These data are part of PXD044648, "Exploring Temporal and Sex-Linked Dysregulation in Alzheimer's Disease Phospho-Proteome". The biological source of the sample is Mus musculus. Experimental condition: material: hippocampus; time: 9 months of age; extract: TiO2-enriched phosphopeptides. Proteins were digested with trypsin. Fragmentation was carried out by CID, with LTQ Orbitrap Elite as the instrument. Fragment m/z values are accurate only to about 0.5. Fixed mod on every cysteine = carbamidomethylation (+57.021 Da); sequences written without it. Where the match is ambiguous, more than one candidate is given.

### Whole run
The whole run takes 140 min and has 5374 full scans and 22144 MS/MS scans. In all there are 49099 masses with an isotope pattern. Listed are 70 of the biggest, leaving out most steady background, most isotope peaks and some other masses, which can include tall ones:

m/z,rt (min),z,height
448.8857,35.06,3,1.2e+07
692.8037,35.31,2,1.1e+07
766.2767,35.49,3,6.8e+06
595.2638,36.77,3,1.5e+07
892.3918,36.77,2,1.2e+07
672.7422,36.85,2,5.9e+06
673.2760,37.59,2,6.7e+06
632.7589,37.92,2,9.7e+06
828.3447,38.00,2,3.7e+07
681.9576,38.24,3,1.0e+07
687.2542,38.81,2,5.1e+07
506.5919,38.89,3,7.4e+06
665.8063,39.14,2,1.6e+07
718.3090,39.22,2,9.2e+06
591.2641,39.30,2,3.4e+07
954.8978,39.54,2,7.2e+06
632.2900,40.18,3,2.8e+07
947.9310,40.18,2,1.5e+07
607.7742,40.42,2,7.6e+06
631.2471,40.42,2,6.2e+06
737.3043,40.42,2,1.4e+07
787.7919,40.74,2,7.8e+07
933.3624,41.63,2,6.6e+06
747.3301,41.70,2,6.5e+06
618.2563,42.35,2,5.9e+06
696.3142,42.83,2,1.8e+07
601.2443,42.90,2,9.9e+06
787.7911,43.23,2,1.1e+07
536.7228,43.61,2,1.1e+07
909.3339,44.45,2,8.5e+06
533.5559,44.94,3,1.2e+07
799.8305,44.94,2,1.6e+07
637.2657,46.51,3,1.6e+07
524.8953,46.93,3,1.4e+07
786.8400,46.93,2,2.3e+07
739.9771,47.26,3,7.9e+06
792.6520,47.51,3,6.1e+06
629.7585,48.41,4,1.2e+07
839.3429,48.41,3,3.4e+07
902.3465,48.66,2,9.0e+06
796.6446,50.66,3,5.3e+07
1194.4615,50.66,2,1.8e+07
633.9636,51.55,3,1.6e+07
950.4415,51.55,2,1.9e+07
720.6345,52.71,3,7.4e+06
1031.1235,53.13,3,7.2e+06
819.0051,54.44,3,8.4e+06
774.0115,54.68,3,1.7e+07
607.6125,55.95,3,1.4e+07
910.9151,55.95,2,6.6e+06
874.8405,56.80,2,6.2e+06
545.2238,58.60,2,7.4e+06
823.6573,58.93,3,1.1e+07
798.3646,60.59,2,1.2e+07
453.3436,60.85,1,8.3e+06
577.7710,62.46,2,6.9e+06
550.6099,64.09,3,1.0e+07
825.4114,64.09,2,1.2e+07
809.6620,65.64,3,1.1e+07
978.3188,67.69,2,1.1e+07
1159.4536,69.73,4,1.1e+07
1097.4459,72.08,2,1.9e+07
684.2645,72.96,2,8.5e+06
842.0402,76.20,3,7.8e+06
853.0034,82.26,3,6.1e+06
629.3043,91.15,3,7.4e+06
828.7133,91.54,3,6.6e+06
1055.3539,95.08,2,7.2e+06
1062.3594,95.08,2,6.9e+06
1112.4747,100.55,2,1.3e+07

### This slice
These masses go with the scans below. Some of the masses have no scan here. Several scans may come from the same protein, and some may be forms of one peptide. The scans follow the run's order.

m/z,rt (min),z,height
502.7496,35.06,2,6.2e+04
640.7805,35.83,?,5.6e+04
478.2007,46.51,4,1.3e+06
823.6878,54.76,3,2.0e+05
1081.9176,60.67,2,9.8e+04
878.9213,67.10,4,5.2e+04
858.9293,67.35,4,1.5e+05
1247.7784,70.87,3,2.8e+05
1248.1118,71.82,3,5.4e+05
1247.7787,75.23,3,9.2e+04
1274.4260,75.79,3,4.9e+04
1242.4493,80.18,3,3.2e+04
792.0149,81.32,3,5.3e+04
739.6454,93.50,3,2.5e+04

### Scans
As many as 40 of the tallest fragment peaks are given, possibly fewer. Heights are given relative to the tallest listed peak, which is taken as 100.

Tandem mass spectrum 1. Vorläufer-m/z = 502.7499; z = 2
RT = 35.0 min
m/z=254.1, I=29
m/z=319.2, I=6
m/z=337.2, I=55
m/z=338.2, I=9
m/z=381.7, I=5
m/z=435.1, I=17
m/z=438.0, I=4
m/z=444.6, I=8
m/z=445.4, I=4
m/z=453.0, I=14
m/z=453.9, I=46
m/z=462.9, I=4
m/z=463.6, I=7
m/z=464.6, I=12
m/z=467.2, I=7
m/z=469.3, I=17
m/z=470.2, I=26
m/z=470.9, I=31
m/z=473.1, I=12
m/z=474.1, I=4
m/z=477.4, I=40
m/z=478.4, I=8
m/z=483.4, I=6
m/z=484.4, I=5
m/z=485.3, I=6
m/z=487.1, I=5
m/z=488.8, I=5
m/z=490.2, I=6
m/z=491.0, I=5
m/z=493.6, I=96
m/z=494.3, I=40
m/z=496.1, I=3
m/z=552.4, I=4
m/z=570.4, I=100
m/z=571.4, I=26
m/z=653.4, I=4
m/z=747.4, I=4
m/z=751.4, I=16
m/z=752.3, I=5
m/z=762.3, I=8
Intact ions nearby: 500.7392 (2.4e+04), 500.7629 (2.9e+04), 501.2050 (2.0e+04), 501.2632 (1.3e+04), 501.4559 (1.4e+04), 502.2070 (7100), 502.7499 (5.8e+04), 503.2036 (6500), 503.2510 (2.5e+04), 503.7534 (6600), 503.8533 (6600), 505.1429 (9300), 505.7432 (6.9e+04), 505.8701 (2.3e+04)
Best match: RPT[Phospho]PPASAK [90%]
Protein: Voltage-dependent L-type calcium channel subunit beta-1 (Cacnb1, Q8R3Z5)
Matched peaks:
m/z=254.1, I=29 "b2"
m/z=319.2, I=6 "none"
m/z=337.2, I=55 "b3-98"
m/z=338.2, I=9 "none"
m/z=381.7, I=5 "none"
m/z=435.1, I=17 "b3"
m/z=438.0, I=4 "none"
m/z=444.6, I=8 "none"
m/z=445.4, I=4 "none"
m/z=453.0, I=14 "none"
m/z=453.9, I=46 "parent-98^2+"
m/z=462.9, I=4 "none"
m/z=463.6, I=7 "none"
m/z=464.6, I=12 "none"
m/z=467.2, I=7 "none"
m/z=469.3, I=17 "none"
m/z=470.2, I=26 "none"
m/z=470.9, I=31 "none"
m/z=473.1, I=12 "y5"
m/z=474.1, I=4 "y5 isotope"
m/z=477.4, I=40 "none"
m/z=478.4, I=8 "none"
m/z=483.4, I=6 "none"
m/z=484.4, I=5 "none"
m/z=485.3, I=6 "none"
m/z=487.1, I=5 "none"
m/z=488.8, I=5 "none"
m/z=490.2, I=6 "none"
m/z=491.0, I=5 "none"
m/z=493.6, I=96 "parent-18^2+"
m/z=494.3, I=40 "none"
m/z=496.1, I=3 "none"
m/z=552.4, I=4 "y6-18"
m/z=570.4, I=100 "y6"
m/z=571.4, I=26 "y6 isotope"
m/z=653.4, I=4 "y7-98"
m/z=747.4, I=4 "none"
m/z=751.4, I=16 "y7"
m/z=752.3, I=5 "y7 isotope"
m/z=762.3, I=8 "none"

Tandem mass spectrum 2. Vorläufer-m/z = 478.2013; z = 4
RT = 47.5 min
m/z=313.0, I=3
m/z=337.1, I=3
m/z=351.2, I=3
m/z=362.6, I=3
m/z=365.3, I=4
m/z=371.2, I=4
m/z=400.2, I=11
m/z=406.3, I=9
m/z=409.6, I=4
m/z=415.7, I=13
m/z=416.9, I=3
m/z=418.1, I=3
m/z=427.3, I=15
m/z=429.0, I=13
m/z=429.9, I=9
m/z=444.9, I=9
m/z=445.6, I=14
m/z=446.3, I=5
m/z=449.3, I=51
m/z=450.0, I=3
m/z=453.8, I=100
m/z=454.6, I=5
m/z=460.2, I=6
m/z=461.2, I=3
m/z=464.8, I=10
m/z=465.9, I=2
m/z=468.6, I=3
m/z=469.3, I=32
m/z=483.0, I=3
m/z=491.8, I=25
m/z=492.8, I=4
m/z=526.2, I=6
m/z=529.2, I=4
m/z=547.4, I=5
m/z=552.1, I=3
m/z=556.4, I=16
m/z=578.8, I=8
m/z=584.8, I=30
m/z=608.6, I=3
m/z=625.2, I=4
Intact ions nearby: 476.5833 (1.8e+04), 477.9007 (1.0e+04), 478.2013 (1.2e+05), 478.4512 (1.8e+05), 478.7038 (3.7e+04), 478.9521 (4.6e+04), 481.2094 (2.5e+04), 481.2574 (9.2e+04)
Best match: S[Phospho]AKDSDDEEEVVHVDR [60%]; else SAKDS[Phospho]DDEEEVVHVDR [40%]
Too few site-determining ions to place the modification firmly.
Protein: Syntaxin-1B (Stx1b, P61264)
Matched peaks (top candidate):
m/z=313.0, I=3 "none"
m/z=337.1, I=3 "none"
m/z=351.2, I=3 "b7-98^2+"
m/z=362.6, I=3 "none"
m/z=365.3, I=4 "none"
m/z=371.2, I=4 "none"
m/z=400.2, I=11 "b7^2+"
m/z=406.3, I=9 "none"
m/z=409.6, I=4 "none"
m/z=415.7, I=13 "b8-98^2+"
m/z=416.9, I=3 "none"
m/z=418.1, I=3 "none"
m/z=427.3, I=15 "y7^2+"
m/z=429.0, I=13 "none"
m/z=429.9, I=9 "none"
m/z=444.9, I=9 "none"
m/z=445.6, I=14 "none"
m/z=446.3, I=5 "none"
m/z=449.3, I=51 "none"
m/z=450.0, I=3 "none"
m/z=453.8, I=100 "parent-98^4+"
m/z=454.6, I=5 "none"
m/z=460.2, I=6 "none"
m/z=461.2, I=3 "none"
m/z=464.8, I=10 "b8^2+"
m/z=465.9, I=2 "none"
m/z=468.6, I=3 "none"
m/z=469.3, I=32 "none"
m/z=483.0, I=3 "none"
m/z=491.8, I=25 "y8^2+"
m/z=492.8, I=4 "none"
m/z=526.2, I=6 "none"
m/z=529.2, I=4 "none"
m/z=547.4, I=5 "none"
m/z=552.1, I=3 "none"
m/z=556.4, I=16 "y9^2+"
m/z=578.8, I=8 "none"
m/z=584.8, I=30 "b10-18^2+"
m/z=608.6, I=3 "none"
m/z=625.2, I=4 "none"

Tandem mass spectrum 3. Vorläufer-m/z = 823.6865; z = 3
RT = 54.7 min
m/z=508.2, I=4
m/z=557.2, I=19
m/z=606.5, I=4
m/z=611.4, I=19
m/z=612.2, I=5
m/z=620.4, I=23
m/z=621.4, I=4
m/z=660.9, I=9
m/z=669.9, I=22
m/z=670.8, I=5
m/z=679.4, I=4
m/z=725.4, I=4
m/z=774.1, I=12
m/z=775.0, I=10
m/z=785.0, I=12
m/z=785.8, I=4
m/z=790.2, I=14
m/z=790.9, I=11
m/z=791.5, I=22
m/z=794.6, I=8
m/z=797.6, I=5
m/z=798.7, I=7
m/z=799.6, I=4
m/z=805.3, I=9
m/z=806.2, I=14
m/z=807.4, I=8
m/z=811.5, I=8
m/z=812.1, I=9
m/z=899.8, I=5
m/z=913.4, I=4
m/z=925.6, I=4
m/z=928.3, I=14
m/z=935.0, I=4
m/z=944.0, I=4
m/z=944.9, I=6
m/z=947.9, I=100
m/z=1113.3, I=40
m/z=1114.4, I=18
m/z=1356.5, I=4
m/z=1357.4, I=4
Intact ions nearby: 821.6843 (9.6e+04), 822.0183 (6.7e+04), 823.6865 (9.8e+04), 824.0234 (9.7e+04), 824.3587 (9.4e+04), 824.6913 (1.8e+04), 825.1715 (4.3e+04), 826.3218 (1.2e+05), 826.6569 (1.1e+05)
Best match: ETRTSSES[Phospho]IVSVPASSTSGS[Phospho]PSR [35%]; else ETRTSSESIVS[Phospho]VPASSTSGS[Phospho]PSR [10%]; else ETRTSSES[Phospho]IVSVPASSTSGSPS[Phospho]R [10%]; else ETRTSSES[Phospho]IVSVPASSTS[Phospho]GSPSR [5%]
Too few site-determining ions to place the modification firmly.
Protein: Actin-binding LIM protein 2 (Ablim2, Q8BL65), if the peptide is right
Matched peaks (top candidate):
m/z=508.2, I=4 "none"
m/z=557.2, I=19 "y11^2+"
m/z=606.5, I=4 "y12^2+"
m/z=611.4, I=19 "none"
m/z=612.2, I=5 "none"
m/z=620.4, I=23 "b11-18^2+ or b11-17^2+"
m/z=621.4, I=4 "none"
m/z=660.9, I=9 "none"
m/z=669.9, I=22 "y6 or b12-18^2+"
m/z=670.8, I=5 "none"
m/z=679.4, I=4 "none"
m/z=725.4, I=4 "none"
m/z=774.1, I=12 "b7-17"
m/z=775.0, I=10 "none"
m/z=785.0, I=12 "none"
m/z=785.8, I=4 "none"
m/z=790.2, I=14 "none"
m/z=790.9, I=11 "none"
m/z=791.5, I=22 "none"
m/z=794.6, I=8 "none"
m/z=797.6, I=5 "none"
m/z=798.7, I=7 "none"
m/z=799.6, I=4 "none"
m/z=805.3, I=9 "none"
m/z=806.2, I=14 "b15^2+"
m/z=807.4, I=8 "none"
m/z=811.5, I=8 "none"
m/z=812.1, I=9 "none"
m/z=899.8, I=5 "none"
m/z=913.4, I=4 "none"
m/z=925.6, I=4 "none"
m/z=928.3, I=14 "none"
m/z=935.0, I=4 "b18-18^2+"
m/z=944.0, I=4 "b18^2+"
m/z=944.9, I=6 "none"
m/z=947.9, I=100 "y18^2+"
m/z=1113.3, I=40 "y11"
m/z=1114.4, I=18 "y11 isotope"
m/z=1356.5, I=4 "b12"
m/z=1357.4, I=4 "none"

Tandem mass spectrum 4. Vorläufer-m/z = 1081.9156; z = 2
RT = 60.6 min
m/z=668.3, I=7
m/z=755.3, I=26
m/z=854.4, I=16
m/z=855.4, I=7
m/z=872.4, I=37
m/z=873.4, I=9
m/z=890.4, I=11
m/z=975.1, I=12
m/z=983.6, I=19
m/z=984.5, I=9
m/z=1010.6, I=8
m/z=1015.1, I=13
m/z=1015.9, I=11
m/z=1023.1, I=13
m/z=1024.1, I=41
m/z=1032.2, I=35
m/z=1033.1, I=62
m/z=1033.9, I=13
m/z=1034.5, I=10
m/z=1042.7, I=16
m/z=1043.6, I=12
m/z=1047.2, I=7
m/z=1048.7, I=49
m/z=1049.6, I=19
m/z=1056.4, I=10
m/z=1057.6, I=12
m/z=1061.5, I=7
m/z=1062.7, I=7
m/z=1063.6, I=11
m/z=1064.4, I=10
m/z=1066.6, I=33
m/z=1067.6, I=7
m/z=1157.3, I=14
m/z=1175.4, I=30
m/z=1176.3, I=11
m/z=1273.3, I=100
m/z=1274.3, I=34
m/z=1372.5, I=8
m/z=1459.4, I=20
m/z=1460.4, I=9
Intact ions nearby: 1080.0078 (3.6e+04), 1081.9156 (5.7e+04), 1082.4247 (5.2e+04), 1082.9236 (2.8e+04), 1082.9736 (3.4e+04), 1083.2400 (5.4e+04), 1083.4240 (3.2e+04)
Best match: TSSESIVSVPAS[Phospho]STSGS[Phospho]PS[Phospho]R [15%]; else TSSESIVSVPAS[Phospho]STS[Phospho]GS[Phospho]PSR [15%]; else TSSESIVSVPAS[Phospho]S[Phospho]TSGS[Phospho]PSR [15%]; else TSSESIVSVPASS[Phospho]TS[Phospho]GS[Phospho]PSR [15%]
Too few site-determining ions to place the modification firmly.
Protein: Actin-binding LIM protein 2 (Ablim2, Q8BL65), if the peptide is right
Matched peaks (top candidate):
m/z=668.3, I=7 "none"
m/z=755.3, I=26 "none"
m/z=854.4, I=16 "none"
m/z=855.4, I=7 "none"
m/z=872.4, I=37 "b9-18"
m/z=873.4, I=9 "b9-18 isotope"
m/z=890.4, I=11 "b9"
m/z=975.1, I=12 "none"
m/z=983.6, I=19 "none"
m/z=984.5, I=9 "none"
m/z=1010.6, I=8 "none"
m/z=1015.1, I=13 "none"
m/z=1015.9, I=11 "none"
m/z=1023.1, I=13 "none"
m/z=1024.1, I=41 "none"
m/z=1032.2, I=35 "none"
m/z=1033.1, I=62 "parent-98^2+"
m/z=1033.9, I=13 "none"
m/z=1034.5, I=10 "none"
m/z=1042.7, I=16 "none"
m/z=1043.6, I=12 "none"
m/z=1047.2, I=7 "none"
m/z=1048.7, I=49 "none"
m/z=1049.6, I=19 "none"
m/z=1056.4, I=10 "none"
m/z=1057.6, I=12 "none"
m/z=1061.5, I=7 "none"
m/z=1062.7, I=7 "none"
m/z=1063.6, I=11 "none"
m/z=1064.4, I=10 "none"
m/z=1066.6, I=33 "none"
m/z=1067.6, I=7 "none"
m/z=1157.3, I=14 "none"
m/z=1175.4, I=30 "y11-98"
m/z=1176.3, I=11 "none"
m/z=1273.3, I=100 "y11"
m/z=1274.3, I=34 "y11 isotope"
m/z=1372.5, I=8 "y12"
m/z=1459.4, I=20 "y13"
m/z=1460.4, I=9 "none"

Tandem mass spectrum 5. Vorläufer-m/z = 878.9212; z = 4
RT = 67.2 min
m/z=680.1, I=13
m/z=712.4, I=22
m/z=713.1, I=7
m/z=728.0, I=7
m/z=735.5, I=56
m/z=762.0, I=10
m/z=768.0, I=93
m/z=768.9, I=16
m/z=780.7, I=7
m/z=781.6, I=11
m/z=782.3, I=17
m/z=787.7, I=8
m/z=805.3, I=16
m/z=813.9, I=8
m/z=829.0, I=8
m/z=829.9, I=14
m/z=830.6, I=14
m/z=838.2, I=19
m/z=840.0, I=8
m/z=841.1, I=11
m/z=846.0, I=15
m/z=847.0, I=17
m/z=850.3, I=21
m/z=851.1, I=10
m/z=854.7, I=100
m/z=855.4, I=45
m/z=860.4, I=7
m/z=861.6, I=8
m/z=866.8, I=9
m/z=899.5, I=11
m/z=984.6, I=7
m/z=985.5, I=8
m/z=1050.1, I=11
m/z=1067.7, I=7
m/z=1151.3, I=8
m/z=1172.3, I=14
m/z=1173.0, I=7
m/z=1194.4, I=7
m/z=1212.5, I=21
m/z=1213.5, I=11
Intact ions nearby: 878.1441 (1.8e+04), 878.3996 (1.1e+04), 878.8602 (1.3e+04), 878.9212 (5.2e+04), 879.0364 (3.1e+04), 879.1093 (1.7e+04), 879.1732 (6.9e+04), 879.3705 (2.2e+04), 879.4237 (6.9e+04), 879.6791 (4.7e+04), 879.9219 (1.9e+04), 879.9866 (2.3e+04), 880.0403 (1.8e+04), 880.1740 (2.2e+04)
Best match: TPS[Phospho]PPEEPSPLPSPTAS[Phospho]PNHTLAPASPAPVRPR [20%]; else TPS[Phospho]PPEEPSPLPS[Phospho]PTASPNHTLAPASPAPVRPR [15%]; else T[Phospho]PSPPEEPSPLPSPTAS[Phospho]PNHTLAPASPAPVRPR [15%]; else T[Phospho]PSPPEEPSPLPS[Phospho]PTASPNHTLAPASPAPVRPR [10%]
Too few site-determining ions to place the modification firmly.
Protein: Amphiphysin (Amph, Q7TQF7), if the peptide is right
Matched peaks (top candidate):
m/z=680.1, I=13 "none"
m/z=712.4, I=22 "none"
m/z=713.1, I=7 "none"
m/z=728.0, I=7 "none"
m/z=735.5, I=56 "y21^3+ or y14^2+"
m/z=762.0, I=10 "none"
m/z=768.0, I=93 "y22^3+"
m/z=768.9, I=16 "none"
m/z=780.7, I=7 "none"
m/z=781.6, I=11 "none"
m/z=782.3, I=17 "none"
m/z=787.7, I=8 "none"
m/z=805.3, I=16 "none"
m/z=813.9, I=8 "none"
m/z=829.0, I=8 "none"
m/z=829.9, I=14 "none"
m/z=830.6, I=14 "none"
m/z=838.2, I=19 "none"
m/z=840.0, I=8 "none"
m/z=841.1, I=11 "y16^2+"
m/z=846.0, I=15 "none"
m/z=847.0, I=17 "none"
m/z=850.3, I=21 "none"
m/z=851.1, I=10 "none"
m/z=854.7, I=100 "parent-98^4+"
m/z=855.4, I=45 "none"
m/z=860.4, I=7 "none"
m/z=861.6, I=8 "y8-18"
m/z=866.8, I=9 "none"
m/z=899.5, I=11 "none"
m/z=984.6, I=7 "none"
m/z=985.5, I=8 "none"
m/z=1050.1, I=11 "y30^3+ or y20-18^2+"
m/z=1067.7, I=7 "none"
m/z=1151.3, I=8 "y22^2+"
m/z=1172.3, I=14 "none"
m/z=1173.0, I=7 "none"
m/z=1194.4, I=7 "b11-18"
m/z=1212.5, I=21 "b11"
m/z=1213.5, I=11 "b11 isotope"

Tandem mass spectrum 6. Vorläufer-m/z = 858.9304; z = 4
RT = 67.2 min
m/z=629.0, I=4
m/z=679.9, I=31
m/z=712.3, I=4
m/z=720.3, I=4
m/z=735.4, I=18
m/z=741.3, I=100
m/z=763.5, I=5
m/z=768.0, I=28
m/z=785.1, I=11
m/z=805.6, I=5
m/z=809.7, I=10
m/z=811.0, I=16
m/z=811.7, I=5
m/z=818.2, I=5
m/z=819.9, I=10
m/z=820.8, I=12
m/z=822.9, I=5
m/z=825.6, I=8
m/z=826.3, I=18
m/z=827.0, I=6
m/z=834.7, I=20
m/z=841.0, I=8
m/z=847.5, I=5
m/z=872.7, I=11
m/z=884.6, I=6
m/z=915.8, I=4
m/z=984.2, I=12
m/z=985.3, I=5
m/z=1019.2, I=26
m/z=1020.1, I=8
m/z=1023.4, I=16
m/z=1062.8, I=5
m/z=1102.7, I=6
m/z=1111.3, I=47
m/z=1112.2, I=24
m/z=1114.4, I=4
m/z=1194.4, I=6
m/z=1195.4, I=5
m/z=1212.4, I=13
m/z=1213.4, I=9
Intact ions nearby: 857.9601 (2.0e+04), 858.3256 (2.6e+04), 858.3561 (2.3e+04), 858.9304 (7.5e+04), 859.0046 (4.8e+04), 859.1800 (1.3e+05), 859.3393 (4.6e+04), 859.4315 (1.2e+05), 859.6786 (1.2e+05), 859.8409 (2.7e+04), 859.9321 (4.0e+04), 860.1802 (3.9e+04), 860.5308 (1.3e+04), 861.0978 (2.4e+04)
Best match: TPS[Phospho]PPEEPSPLPSPTASPNHTLAPASPAPVRPR [55%]; else T[Phospho]PSPPEEPSPLPSPTASPNHTLAPASPAPVRPR [25%]; else TPSPPEEPS[Phospho]PLPSPTASPNHTLAPASPAPVRPR [10%]
Too few site-determining ions to place the modification firmly.
Protein: Amphiphysin (Amph, Q7TQF7)
Matched peaks (top candidate):
m/z=629.0, I=4 "none"
m/z=679.9, I=31 "y20^3+"
m/z=712.3, I=4 "none"
m/z=720.3, I=4 "b7-98"
m/z=735.4, I=18 "none"
m/z=741.3, I=100 "y22^3+"
m/z=763.5, I=5 "none"
m/z=768.0, I=28 "none"
m/z=785.1, I=11 "none"
m/z=805.6, I=5 "none"
m/z=809.7, I=10 "none"
m/z=811.0, I=16 "none"
m/z=811.7, I=5 "none"
m/z=818.2, I=5 "b7"
m/z=819.9, I=10 "none"
m/z=820.8, I=12 "none"
m/z=822.9, I=5 "none"
m/z=825.6, I=8 "none"
m/z=826.3, I=18 "none"
m/z=827.0, I=6 "none"
m/z=834.7, I=20 "parent-98^4+"
m/z=841.0, I=8 "y16^2+"
m/z=847.5, I=5 "none"
m/z=872.7, I=11 "y26^3+"
m/z=884.6, I=6 "y17^2+"
m/z=915.8, I=4 "none"
m/z=984.2, I=12 "none"
m/z=985.3, I=5 "none"
m/z=1019.2, I=26 "y20^2+"
m/z=1020.1, I=8 "none"
m/z=1023.4, I=16 "y30^3+"
m/z=1062.8, I=5 "y21^2+"
m/z=1102.7, I=6 "none"
m/z=1111.3, I=47 "y22^2+"
m/z=1112.2, I=24 "none"
m/z=1114.4, I=4 "b11-98"
m/z=1194.4, I=6 "b11-18"
m/z=1195.4, I=5 "b11-18 isotope"
m/z=1212.4, I=13 "b11"
m/z=1213.4, I=9 "b11 isotope"

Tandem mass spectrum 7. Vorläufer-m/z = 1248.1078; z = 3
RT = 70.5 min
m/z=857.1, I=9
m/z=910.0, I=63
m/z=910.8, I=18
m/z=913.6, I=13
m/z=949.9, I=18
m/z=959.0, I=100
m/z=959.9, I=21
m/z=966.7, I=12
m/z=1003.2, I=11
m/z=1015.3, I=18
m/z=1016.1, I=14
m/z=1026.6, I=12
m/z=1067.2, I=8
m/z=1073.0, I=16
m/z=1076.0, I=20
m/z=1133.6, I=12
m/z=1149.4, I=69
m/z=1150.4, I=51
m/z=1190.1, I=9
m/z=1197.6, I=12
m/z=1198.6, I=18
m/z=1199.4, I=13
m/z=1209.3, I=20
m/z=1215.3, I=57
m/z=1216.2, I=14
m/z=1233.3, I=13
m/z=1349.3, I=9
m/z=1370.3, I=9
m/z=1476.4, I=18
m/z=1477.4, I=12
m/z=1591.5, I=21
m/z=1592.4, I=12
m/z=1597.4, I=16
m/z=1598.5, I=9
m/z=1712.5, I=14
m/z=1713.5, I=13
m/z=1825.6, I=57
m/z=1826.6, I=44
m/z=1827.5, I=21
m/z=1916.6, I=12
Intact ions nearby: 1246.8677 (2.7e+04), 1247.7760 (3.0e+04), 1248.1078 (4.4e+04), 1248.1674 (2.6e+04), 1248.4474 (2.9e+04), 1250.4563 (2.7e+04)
Best match: FSEMM[Oxidation]DHMGGDEDVDLPEVDGADDDSQDS[Phospho]DDEK picked at isotope +1 [30%]; else FSEMM[Oxidation]DHMGGDEDVDLPEVDGADDDS[Phospho]QDSDDEK picked at isotope +1 [20%]; else FSEM[Oxidation]MDHMGGDEDVDLPEVDGADDDS[Phospho]QDSDDEK picked at isotope +1 [20%]; else FSEMMDHM[Oxidation]GGDEDVDLPEVDGADDDS[Phospho]QDSDDEK picked at isotope +1 [15%]
Too few site-determining ions to place the modification firmly.
Protein: Prostaglandin E synthase 3 (Ptges3, Q9R0Q7)
Matched peaks (top candidate):
m/z=857.1, I=9 "none"
m/z=910.0, I=63 "y17-98^2+ or y16^2+"
m/z=910.8, I=18 "none"
m/z=913.6, I=13 "b16^2+"
m/z=949.9, I=18 "y17-18^2+"
m/z=959.0, I=100 "y17^2+"
m/z=959.9, I=21 "none"
m/z=966.7, I=12 "none"
m/z=1003.2, I=11 "y8"
m/z=1015.3, I=18 "y18^2+"
m/z=1016.1, I=14 "none"
m/z=1026.6, I=12 "b18^2+"
m/z=1067.2, I=8 "none"
m/z=1073.0, I=16 "y19^2+"
m/z=1076.0, I=20 "b19^2+"
m/z=1133.6, I=12 "b20^2+"
m/z=1149.4, I=69 "none"
m/z=1150.4, I=51 "none"
m/z=1190.1, I=9 "none"
m/z=1197.6, I=12 "b22^2+"
m/z=1198.6, I=18 "none"
m/z=1199.4, I=13 "none"
m/z=1209.3, I=20 "none"
m/z=1215.3, I=57 "parent-98^3+"
m/z=1216.2, I=14 "none"
m/z=1233.3, I=13 "y10"
m/z=1349.3, I=9 "none"
m/z=1370.3, I=9 "b25^2+"
m/z=1476.4, I=18 "y13"
m/z=1477.4, I=12 "y13 isotope"
m/z=1591.5, I=21 "y14"
m/z=1592.4, I=12 "y14 isotope"
m/z=1597.4, I=16 "b14"
m/z=1598.5, I=9 "b14 isotope"
m/z=1712.5, I=14 "b15"
m/z=1713.5, I=13 "b15 isotope"
m/z=1825.6, I=57 "b16"
m/z=1826.6, I=44 "b16 isotope"
m/z=1827.5, I=21 "none"
m/z=1916.6, I=12 "y17"

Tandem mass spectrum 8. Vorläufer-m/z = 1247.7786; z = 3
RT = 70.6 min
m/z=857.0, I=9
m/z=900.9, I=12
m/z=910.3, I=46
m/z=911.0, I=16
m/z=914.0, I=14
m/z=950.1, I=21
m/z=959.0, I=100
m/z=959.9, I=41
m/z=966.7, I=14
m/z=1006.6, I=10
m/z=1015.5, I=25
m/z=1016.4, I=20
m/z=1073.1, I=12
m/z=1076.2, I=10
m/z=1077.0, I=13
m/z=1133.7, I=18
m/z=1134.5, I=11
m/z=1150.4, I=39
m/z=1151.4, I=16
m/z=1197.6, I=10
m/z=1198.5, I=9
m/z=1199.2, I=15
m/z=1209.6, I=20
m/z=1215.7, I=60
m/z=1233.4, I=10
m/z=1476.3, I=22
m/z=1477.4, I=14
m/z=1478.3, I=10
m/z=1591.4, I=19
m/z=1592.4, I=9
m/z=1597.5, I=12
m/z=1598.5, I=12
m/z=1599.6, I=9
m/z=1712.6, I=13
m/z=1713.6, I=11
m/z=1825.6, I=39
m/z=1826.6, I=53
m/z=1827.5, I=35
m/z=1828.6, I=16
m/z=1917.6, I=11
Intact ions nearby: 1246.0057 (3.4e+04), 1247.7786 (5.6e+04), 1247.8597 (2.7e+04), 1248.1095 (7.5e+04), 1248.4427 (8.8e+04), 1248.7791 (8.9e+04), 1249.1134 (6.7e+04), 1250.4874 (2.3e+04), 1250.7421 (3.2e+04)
Best match: FSEMMDHM[Oxidation]GGDEDVDLPEVDGADDDSQDS[Phospho]DDEK [30%]; else FSEM[Oxidation]MDHMGGDEDVDLPEVDGADDDS[Phospho]QDSDDEK [20%]; else FSEMM[Oxidation]DHMGGDEDVDLPEVDGADDDS[Phospho]QDSDDEK [20%]; else FSEMMDHM[Oxidation]GGDEDVDLPEVDGADDDS[Phospho]QDSDDEK [20%]
Too few site-determining ions to place the modification firmly.
Protein: Prostaglandin E synthase 3 (Ptges3, Q9R0Q7)
Matched peaks (top candidate):
m/z=857.0, I=9 "b15^2+"
m/z=900.9, I=12 "none"
m/z=910.3, I=46 "y16^2+"
m/z=911.0, I=16 "none"
m/z=914.0, I=14 "none"
m/z=950.1, I=21 "none"
m/z=959.0, I=100 "y17^2+"
m/z=959.9, I=41 "none"
m/z=966.7, I=14 "none"
m/z=1006.6, I=10 "none"
m/z=1015.5, I=25 "y18^2+"
m/z=1016.4, I=20 "none"
m/z=1073.1, I=12 "y19^2+"
m/z=1076.2, I=10 "b19^2+"
m/z=1077.0, I=13 "none"
m/z=1133.7, I=18 "b20^2+"
m/z=1134.5, I=11 "none"
m/z=1150.4, I=39 "none"
m/z=1151.4, I=16 "none"
m/z=1197.6, I=10 "b22^2+"
m/z=1198.5, I=9 "none"
m/z=1199.2, I=15 "none"
m/z=1209.6, I=20 "none"
m/z=1215.7, I=60 "none"
m/z=1233.4, I=10 "y10"
m/z=1476.3, I=22 "y13"
m/z=1477.4, I=14 "none"
m/z=1478.3, I=10 "none"
m/z=1591.4, I=19 "y14"
m/z=1592.4, I=9 "none"
m/z=1597.5, I=12 "b14"
m/z=1598.5, I=12 "b14 isotope"
m/z=1599.6, I=9 "none"
m/z=1712.6, I=13 "b15"
m/z=1713.6, I=11 "b15 isotope"
m/z=1825.6, I=39 "b16"
m/z=1826.6, I=53 "b16 isotope"
m/z=1827.5, I=35 "none"
m/z=1828.6, I=16 "none"
m/z=1917.6, I=11 "none"

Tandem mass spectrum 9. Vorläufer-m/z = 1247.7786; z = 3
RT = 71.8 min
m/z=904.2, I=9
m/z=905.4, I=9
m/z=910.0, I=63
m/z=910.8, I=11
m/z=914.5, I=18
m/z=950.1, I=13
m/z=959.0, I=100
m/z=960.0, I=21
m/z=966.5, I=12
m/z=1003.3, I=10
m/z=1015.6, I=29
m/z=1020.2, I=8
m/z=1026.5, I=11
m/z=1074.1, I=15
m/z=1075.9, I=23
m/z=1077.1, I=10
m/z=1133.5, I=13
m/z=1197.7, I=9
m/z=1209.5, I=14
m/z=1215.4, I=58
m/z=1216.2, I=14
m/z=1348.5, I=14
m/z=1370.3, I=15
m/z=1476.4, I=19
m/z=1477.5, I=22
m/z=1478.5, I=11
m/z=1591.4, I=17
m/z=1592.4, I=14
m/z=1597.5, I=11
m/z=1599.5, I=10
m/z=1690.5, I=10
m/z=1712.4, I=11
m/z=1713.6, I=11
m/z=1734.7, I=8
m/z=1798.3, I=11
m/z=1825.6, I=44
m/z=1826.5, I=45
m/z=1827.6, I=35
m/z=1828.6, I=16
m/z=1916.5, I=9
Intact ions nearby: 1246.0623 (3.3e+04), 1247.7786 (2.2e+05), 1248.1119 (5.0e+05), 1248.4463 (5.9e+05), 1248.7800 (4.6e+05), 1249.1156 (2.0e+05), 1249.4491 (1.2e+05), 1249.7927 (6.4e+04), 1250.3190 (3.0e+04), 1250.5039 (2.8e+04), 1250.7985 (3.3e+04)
Best match: FSEM[Oxidation]MDHMGGDEDVDLPEVDGADDDSQDS[Phospho]DDEK [45%]; else FSEM[Oxidation]MDHMGGDEDVDLPEVDGADDDS[Phospho]QDSDDEK [15%]; else FSEMM[Oxidation]DHMGGDEDVDLPEVDGADDDS[Phospho]QDSDDEK [15%]; else FSEMMDHM[Oxidation]GGDEDVDLPEVDGADDDS[Phospho]QDSDDEK [15%]
Too few site-determining ions to place the modification firmly.
Protein: Prostaglandin E synthase 3 (Ptges3, Q9R0Q7)
Matched peaks (top candidate):
m/z=904.2, I=9 "b16-18^2+"
m/z=905.4, I=9 "none"
m/z=910.0, I=63 "y17-98^2+ or y16^2+"
m/z=910.8, I=11 "none"
m/z=914.5, I=18 "none"
m/z=950.1, I=13 "none"
m/z=959.0, I=100 "y17^2+"
m/z=960.0, I=21 "none"
m/z=966.5, I=12 "y18-98^2+"
m/z=1003.3, I=10 "y8"
m/z=1015.6, I=29 "y18^2+"
m/z=1020.2, I=8 "y9-98"
m/z=1026.5, I=11 "b18^2+"
m/z=1074.1, I=15 "none"
m/z=1075.9, I=23 "b19^2+"
m/z=1077.1, I=10 "none"
m/z=1133.5, I=13 "b20^2+"
m/z=1197.7, I=9 "b22^2+"
m/z=1209.5, I=14 "none"
m/z=1215.4, I=58 "parent-98^3+"
m/z=1216.2, I=14 "none"
m/z=1348.5, I=14 "y11"
m/z=1370.3, I=15 "b25^2+"
m/z=1476.4, I=19 "y13"
m/z=1477.5, I=22 "b27^2+"
m/z=1478.5, I=11 "none"
m/z=1591.4, I=17 "y14"
m/z=1592.4, I=14 "y14 isotope"
m/z=1597.5, I=11 "b14"
m/z=1599.5, I=10 "none"
m/z=1690.5, I=10 "y15"
m/z=1712.4, I=11 "b15"
m/z=1713.6, I=11 "b15 isotope"
m/z=1734.7, I=8 "none"
m/z=1798.3, I=11 "b32^2+"
m/z=1825.6, I=44 "b16"
m/z=1826.5, I=45 "b16 isotope"
m/z=1827.6, I=35 "none"
m/z=1828.6, I=16 "none"
m/z=1916.5, I=9 "y17"

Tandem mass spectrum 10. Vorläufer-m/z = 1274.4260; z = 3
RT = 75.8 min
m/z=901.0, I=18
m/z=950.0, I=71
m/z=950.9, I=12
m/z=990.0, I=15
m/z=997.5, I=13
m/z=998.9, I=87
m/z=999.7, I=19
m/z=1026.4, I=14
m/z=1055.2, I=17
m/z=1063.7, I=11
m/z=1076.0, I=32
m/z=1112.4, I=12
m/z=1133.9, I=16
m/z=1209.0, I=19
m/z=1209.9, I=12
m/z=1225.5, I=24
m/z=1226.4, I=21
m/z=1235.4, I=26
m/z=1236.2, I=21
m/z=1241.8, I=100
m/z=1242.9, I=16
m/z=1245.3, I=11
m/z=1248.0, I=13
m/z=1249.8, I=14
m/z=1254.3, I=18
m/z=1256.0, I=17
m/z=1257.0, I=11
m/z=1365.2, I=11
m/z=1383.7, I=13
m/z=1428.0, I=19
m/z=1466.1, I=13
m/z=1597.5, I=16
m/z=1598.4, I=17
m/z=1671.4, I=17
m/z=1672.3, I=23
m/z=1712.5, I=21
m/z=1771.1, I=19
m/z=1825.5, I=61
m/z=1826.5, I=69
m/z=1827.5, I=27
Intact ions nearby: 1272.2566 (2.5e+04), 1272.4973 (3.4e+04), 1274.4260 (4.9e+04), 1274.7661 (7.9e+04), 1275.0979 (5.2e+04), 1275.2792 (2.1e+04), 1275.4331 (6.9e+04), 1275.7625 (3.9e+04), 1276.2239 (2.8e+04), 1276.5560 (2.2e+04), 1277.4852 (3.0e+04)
Best match: FSEMMDHM[Oxidation]GGDEDVDLPEVDGADDDS[Phospho]QDS[Phospho]DDEK [40%]; else FSEM[Oxidation]MDHMGGDEDVDLPEVDGADDDS[Phospho]QDS[Phospho]DDEK [25%]; else FSEMM[Oxidation]DHMGGDEDVDLPEVDGADDDS[Phospho]QDS[Phospho]DDEK [25%]
Too few site-determining ions to place the modification firmly.
Protein: Prostaglandin E synthase 3 (Ptges3, Q9R0Q7)
Matched peaks (top candidate):
m/z=901.0, I=18 "none"
m/z=950.0, I=71 "y16^2+ or y17-98^2+"
m/z=950.9, I=12 "none"
m/z=990.0, I=15 "none"
m/z=997.5, I=13 "none"
m/z=998.9, I=87 "y17^2+"
m/z=999.7, I=19 "none"
m/z=1026.4, I=14 "b18^2+"
m/z=1055.2, I=17 "y18^2+"
m/z=1063.7, I=11 "none"
m/z=1076.0, I=32 "b19^2+"
m/z=1112.4, I=12 "none"
m/z=1133.9, I=16 "b20^2+"
m/z=1209.0, I=19 "none"
m/z=1209.9, I=12 "none"
m/z=1225.5, I=24 "y32^3+"
m/z=1226.4, I=21 "none"
m/z=1235.4, I=26 "y22-98^2+"
m/z=1236.2, I=21 "none"
m/z=1241.8, I=100 "parent-98^3+"
m/z=1242.9, I=16 "none"
m/z=1245.3, I=11 "none"
m/z=1248.0, I=13 "none"
m/z=1249.8, I=14 "none"
m/z=1254.3, I=18 "b11"
m/z=1256.0, I=17 "none"
m/z=1257.0, I=11 "none"
m/z=1365.2, I=11 "none"
m/z=1383.7, I=13 "none"
m/z=1428.0, I=19 "none"
m/z=1466.1, I=13 "none"
m/z=1597.5, I=16 "b14"
m/z=1598.4, I=17 "y28^2+"
m/z=1671.4, I=17 "y14"
m/z=1672.3, I=23 "none"
m/z=1712.5, I=21 "b15"
m/z=1771.1, I=19 "none"
m/z=1825.5, I=61 "b16"
m/z=1826.5, I=69 "b16 isotope"
m/z=1827.5, I=27 "none"

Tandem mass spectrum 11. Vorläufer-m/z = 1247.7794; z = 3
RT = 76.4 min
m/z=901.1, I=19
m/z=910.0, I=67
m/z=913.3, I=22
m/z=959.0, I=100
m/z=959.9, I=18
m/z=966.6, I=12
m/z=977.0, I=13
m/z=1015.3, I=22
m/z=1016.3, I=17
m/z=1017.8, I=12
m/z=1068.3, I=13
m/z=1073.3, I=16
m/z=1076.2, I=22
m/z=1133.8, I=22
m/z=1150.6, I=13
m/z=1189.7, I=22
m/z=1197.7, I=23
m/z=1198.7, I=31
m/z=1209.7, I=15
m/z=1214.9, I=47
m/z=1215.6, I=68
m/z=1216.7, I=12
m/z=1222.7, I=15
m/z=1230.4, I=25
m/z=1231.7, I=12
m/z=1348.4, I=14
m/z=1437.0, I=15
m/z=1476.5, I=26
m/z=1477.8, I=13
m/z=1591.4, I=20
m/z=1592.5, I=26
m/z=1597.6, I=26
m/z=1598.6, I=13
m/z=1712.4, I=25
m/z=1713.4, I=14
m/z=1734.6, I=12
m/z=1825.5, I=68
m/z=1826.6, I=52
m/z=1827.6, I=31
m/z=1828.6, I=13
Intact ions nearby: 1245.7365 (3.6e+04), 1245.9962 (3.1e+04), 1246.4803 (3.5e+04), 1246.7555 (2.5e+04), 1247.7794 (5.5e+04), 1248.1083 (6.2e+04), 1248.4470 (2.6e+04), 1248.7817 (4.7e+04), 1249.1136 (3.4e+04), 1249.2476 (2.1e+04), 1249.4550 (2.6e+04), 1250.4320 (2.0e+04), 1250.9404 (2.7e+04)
Best match: FSEM[Oxidation]MDHMGGDEDVDLPEVDGADDDSQDS[Phospho]DDEK [25%]; else FSEMM[Oxidation]DHMGGDEDVDLPEVDGADDDSQDS[Phospho]DDEK [25%]; else FSEMMDHM[Oxidation]GGDEDVDLPEVDGADDDSQDS[Phospho]DDEK [20%]; else FSEMM[Oxidation]DHMGGDEDVDLPEVDGADDDS[Phospho]QDSDDEK [20%]
Too few site-determining ions to place the modification firmly.
Protein: Prostaglandin E synthase 3 (Ptges3, Q9R0Q7)
Matched peaks (top candidate):
m/z=901.1, I=19 "none"
m/z=910.0, I=67 "y17-98^2+ or y16^2+"
m/z=913.3, I=22 "b16^2+"
m/z=959.0, I=100 "y17^2+"
m/z=959.9, I=18 "none"
m/z=966.6, I=12 "y18-98^2+"
m/z=977.0, I=13 "none"
m/z=1015.3, I=22 "y18^2+"
m/z=1016.3, I=17 "none"
m/z=1017.8, I=12 "none"
m/z=1068.3, I=13 "none"
m/z=1073.3, I=16 "y19^2+ or y20-98^2+"
m/z=1076.2, I=22 "b19^2+"
m/z=1133.8, I=22 "b20^2+"
m/z=1150.6, I=13 "none"
m/z=1189.7, I=22 "none"
m/z=1197.7, I=23 "b22^2+"
m/z=1198.7, I=31 "y32^3+"
m/z=1209.7, I=15 "none"
m/z=1214.9, I=47 "none"
m/z=1215.6, I=68 "parent-98^3+"
m/z=1216.7, I=12 "none"
m/z=1222.7, I=15 "none"
m/z=1230.4, I=25 "none"
m/z=1231.7, I=12 "none"
m/z=1348.4, I=14 "y11"
m/z=1437.0, I=15 "none"
m/z=1476.5, I=26 "y13"
m/z=1477.8, I=13 "none"
m/z=1591.4, I=20 "y14"
m/z=1592.5, I=26 "y15-98"
m/z=1597.6, I=26 "b14"
m/z=1598.6, I=13 "b14 isotope"
m/z=1712.4, I=25 "b15"
m/z=1713.4, I=14 "b15 isotope"
m/z=1734.6, I=12 "none"
m/z=1825.5, I=68 "b16"
m/z=1826.6, I=52 "b16 isotope"
m/z=1827.6, I=31 "none"
m/z=1828.6, I=13 "none"

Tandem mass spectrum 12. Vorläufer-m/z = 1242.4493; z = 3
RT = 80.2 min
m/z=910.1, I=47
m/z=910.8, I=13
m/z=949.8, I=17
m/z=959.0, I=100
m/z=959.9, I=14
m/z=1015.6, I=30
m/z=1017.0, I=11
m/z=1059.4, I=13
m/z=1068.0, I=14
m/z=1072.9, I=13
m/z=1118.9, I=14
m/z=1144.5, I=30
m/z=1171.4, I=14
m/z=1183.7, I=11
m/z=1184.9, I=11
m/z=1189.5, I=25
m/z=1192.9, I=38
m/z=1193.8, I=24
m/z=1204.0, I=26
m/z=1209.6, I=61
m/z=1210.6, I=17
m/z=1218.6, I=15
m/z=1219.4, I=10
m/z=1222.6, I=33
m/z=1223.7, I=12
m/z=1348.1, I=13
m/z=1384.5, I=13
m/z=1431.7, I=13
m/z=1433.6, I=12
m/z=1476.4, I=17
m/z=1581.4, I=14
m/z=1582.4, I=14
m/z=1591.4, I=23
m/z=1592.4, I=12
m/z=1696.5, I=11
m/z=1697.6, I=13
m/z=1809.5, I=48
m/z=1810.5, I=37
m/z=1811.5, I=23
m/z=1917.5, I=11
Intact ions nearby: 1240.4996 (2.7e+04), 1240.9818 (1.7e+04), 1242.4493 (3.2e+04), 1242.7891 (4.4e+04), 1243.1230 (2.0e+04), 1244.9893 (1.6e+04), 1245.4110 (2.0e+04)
Best match: FSEMMDHMGGDEDVDLPEVDGADDDS[Phospho]QDSDDEK [45%]; else FSEMMDHMGGDEDVDLPEVDGADDDSQDS[Phospho]DDEK [45%]
Too few site-determining ions to place the modification firmly.
Protein: Prostaglandin E synthase 3 (Ptges3, Q9R0Q7)
Matched peaks (top candidate):
m/z=910.1, I=47 "y16^2+ or y17-98^2+"
m/z=910.8, I=13 "none"
m/z=949.8, I=17 "y17-18^2+"
m/z=959.0, I=100 "y17^2+"
m/z=959.9, I=14 "none"
m/z=1015.6, I=30 "y18^2+"
m/z=1017.0, I=11 "none"
m/z=1059.4, I=13 "none"
m/z=1068.0, I=14 "b19^2+"
m/z=1072.9, I=13 "y19^2+"
m/z=1118.9, I=14 "none"
m/z=1144.5, I=30 "none"
m/z=1171.4, I=14 "none"
m/z=1183.7, I=11 "none"
m/z=1184.9, I=11 "none"
m/z=1189.5, I=25 "b22^2+"
m/z=1192.9, I=38 "none"
m/z=1193.8, I=24 "none"
m/z=1204.0, I=26 "none"
m/z=1209.6, I=61 "parent-98^3+"
m/z=1210.6, I=17 "none"
m/z=1218.6, I=15 "none"
m/z=1219.4, I=10 "none"
m/z=1222.6, I=33 "none"
m/z=1223.7, I=12 "none"
m/z=1348.1, I=13 "y11"
m/z=1384.5, I=13 "none"
m/z=1431.7, I=13 "none"
m/z=1433.6, I=12 "none"
m/z=1476.4, I=17 "y13"
m/z=1581.4, I=14 "b14"
m/z=1582.4, I=14 "b14 isotope"
m/z=1591.4, I=23 "y14"
m/z=1592.4, I=12 "y14 isotope"
m/z=1696.5, I=11 "b15"
m/z=1697.6, I=13 "none"
m/z=1809.5, I=48 "b16"
m/z=1810.5, I=37 "b16 isotope"
m/z=1811.5, I=23 "none"
m/z=1917.5, I=11 "none"

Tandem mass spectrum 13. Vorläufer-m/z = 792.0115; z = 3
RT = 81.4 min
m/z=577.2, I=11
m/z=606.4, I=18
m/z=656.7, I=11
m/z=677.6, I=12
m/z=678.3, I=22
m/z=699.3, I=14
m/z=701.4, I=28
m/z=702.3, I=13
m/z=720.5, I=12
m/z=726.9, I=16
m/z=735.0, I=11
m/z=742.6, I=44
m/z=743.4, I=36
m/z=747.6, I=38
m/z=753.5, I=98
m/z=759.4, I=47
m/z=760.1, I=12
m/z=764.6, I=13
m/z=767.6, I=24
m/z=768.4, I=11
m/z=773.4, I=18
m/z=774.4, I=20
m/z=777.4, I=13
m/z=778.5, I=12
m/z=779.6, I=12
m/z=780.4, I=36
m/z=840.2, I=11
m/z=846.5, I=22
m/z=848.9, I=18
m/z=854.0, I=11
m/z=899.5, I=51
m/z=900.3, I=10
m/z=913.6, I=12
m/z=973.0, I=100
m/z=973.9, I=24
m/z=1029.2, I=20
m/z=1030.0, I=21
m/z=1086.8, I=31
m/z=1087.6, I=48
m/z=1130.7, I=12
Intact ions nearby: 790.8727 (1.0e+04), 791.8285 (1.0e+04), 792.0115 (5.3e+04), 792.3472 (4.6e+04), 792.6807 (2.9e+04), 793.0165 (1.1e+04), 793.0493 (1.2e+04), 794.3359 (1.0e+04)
Best match: NSDLFTVLSRSSS[Phospho]PDLS[Phospho]SSSK [15%]; else NSDLFTVLSRSSS[Phospho]PDLSS[Phospho]SSK [15%]; else NSDLFTVLSRSSS[Phospho]PDLSSSS[Phospho]K [15%]; else NSDLFTVLSRSSS[Phospho]PDLSSS[Phospho]SK [15%]
Too few site-determining ions to place the modification firmly.
Protein: Protein furry homolog (Fry, E9Q8I9), if the peptide is right
Matched peaks (top candidate):
m/z=577.2, I=11 "b5"
m/z=606.4, I=18 "none"
m/z=656.7, I=11 "none"
m/z=677.6, I=12 "none"
m/z=678.3, I=22 "b6"
m/z=699.3, I=14 "y12^2+"
m/z=701.4, I=28 "none"
m/z=702.3, I=13 "none"
m/z=720.5, I=12 "none"
m/z=726.9, I=16 "none"
m/z=735.0, I=11 "none"
m/z=742.6, I=44 "y13^2+"
m/z=743.4, I=36 "none"
m/z=747.6, I=38 "none"
m/z=753.5, I=98 "none"
m/z=759.4, I=47 "parent-98^3+"
m/z=760.1, I=12 "none"
m/z=764.6, I=13 "none"
m/z=767.6, I=24 "none"
m/z=768.4, I=11 "none"
m/z=773.4, I=18 "none"
m/z=774.4, I=20 "none"
m/z=777.4, I=13 "b7"
m/z=778.5, I=12 "none"
m/z=779.6, I=12 "none"
m/z=780.4, I=36 "none"
m/z=840.2, I=11 "none"
m/z=846.5, I=22 "none"
m/z=848.9, I=18 "y15^2+"
m/z=854.0, I=11 "none"
m/z=899.5, I=51 "y16^2+"
m/z=900.3, I=10 "none"
m/z=913.6, I=12 "none"
m/z=973.0, I=100 "y17^2+"
m/z=973.9, I=24 "none"
m/z=1029.2, I=20 "none"
m/z=1030.0, I=21 "none"
m/z=1086.8, I=31 "y19^2+"
m/z=1087.6, I=48 "none"
m/z=1130.7, I=12 "y20^2+"

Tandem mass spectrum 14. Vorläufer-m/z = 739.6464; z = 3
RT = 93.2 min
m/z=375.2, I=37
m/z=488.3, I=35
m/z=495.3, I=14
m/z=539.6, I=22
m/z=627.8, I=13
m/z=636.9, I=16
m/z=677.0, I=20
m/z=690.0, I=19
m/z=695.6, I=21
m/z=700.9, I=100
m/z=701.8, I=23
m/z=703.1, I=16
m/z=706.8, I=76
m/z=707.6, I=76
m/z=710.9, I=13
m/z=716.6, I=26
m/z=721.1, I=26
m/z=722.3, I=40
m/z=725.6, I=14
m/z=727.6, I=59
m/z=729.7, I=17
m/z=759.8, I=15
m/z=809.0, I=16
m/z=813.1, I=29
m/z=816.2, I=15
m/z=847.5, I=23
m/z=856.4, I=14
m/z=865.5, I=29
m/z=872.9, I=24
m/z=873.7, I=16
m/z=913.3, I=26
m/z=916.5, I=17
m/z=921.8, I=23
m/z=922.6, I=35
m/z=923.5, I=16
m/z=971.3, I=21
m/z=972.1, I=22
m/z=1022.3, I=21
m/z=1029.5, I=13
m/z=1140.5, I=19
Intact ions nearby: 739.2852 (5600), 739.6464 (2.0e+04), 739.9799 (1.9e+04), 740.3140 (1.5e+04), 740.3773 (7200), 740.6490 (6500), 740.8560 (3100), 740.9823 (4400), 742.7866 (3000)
Best match: [Gln->pyro-Glu]-QSLNS[Phospho]PS[Phospho]PGETEMDLLVTR [65%]; else [Gln->pyro-Glu]-QS[Phospho]LNSPS[Phospho]PGETEMDLLVTR [20%]; else [Gln->pyro-Glu]-QSLNS[Phospho]PSPGET[Phospho]EMDLLVTR [5%]
Too few site-determining ions to place the modification firmly.
Protein: RIKEN cDNA D430041D05 gene (D430041D05Rik, A0A2R8VKG2)
Matched peaks (top candidate):
m/z=375.2, I=37 "y3"
m/z=488.3, I=35 "y4"
m/z=495.3, I=14 "b5-98"
m/z=539.6, I=22 "y9^2+"
m/z=627.8, I=13 "none"
m/z=636.9, I=16 "b12-98^2+"
m/z=677.0, I=20 "b12-18^2+"
m/z=690.0, I=19 "none"
m/z=695.6, I=21 "none"
m/z=700.9, I=100 "none"
m/z=701.8, I=23 "none"
m/z=703.1, I=16 "none"
m/z=706.8, I=76 "parent-98^3+"
m/z=707.6, I=76 "none"
m/z=710.9, I=13 "none"
m/z=716.6, I=26 "y6"
m/z=721.1, I=26 "none"
m/z=722.3, I=40 "none"
m/z=725.6, I=14 "none"
m/z=727.6, I=59 "none"
m/z=729.7, I=17 "none"
m/z=759.8, I=15 "b14-98^2+"
m/z=809.0, I=16 "b14^2+"
m/z=813.1, I=29 "y14^2+"
m/z=816.2, I=15 "b15-98^2+"
m/z=847.5, I=23 "y7"
m/z=856.4, I=14 "b8-98 or b15-18^2+"
m/z=865.5, I=29 "b15^2+"
m/z=872.9, I=24 "b16-98^2+"
m/z=873.7, I=16 "none"
m/z=913.3, I=26 "none"
m/z=916.5, I=17 "none"
m/z=921.8, I=23 "b16^2+"
m/z=922.6, I=35 "none"
m/z=923.5, I=16 "none"
m/z=971.3, I=21 "b17^2+"
m/z=972.1, I=22 "none"
m/z=1022.3, I=21 "b18^2+"
m/z=1029.5, I=13 "none"
m/z=1140.5, I=19 "b10"

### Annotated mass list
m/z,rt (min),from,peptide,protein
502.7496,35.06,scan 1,RPT[Phospho]PPASAK,Cacnb1
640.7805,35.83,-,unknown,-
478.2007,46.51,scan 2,S[Phospho]AKDSDDEEEVVHVDR (site uncertain),Stx1b
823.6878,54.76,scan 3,ETRTSSES[Phospho]IVSVPASSTSGS[Phospho]PSR (only a guess),"Ablim2, if the peptide is right"
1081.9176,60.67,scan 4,TSSESIVSVPAS[Phospho]STSGS[Phospho]PS[Phospho]R (only a guess),"Ablim2, if the peptide is right"
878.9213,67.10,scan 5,TPS[Phospho]PPEEPSPLPSPTAS[Phospho]PNHTLAPASPAPVRPR (only a guess),"Amph, if the peptide is right"
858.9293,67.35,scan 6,TPS[Phospho]PPEEPSPLPSPTASPNHTLAPASPAPVRPR (site uncertain),Amph
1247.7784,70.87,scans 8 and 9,FSEM[Oxidation]MDHMGGDEDVDLPEVDGADDDSQDS[Phospho]DDEK (site uncertain),Ptges3
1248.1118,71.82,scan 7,FSEMM[Oxidation]DHMGGDEDVDLPEVDGADDDSQDS[Phospho]DDEK picked at isotope +1 (site uncertain),Ptges3
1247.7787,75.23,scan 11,FSEM[Oxidation]MDHMGGDEDVDLPEVDGADDDSQDS[Phospho]DDEK (site uncertain),Ptges3
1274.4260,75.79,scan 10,FSEMMDHM[Oxidation]GGDEDVDLPEVDGADDDS[Phospho]QDS[Phospho]DDEK (site uncertain),Ptges3
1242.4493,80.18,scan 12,FSEMMDHMGGDEDVDLPEVDGADDDS[Phospho]QDSDDEK (site uncertain),Ptges3
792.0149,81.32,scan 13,NSDLFTVLSRSSS[Phospho]PDLS[Phospho]SSSK (only a guess),"Fry, if the peptide is right"
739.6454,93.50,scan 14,[Gln->pyro-Glu]-QSLNS[Phospho]PS[Phospho]PGETEMDLLVTR (site uncertain),RIKEN cDNA D430041D05 gene (A0A2R8VKG2)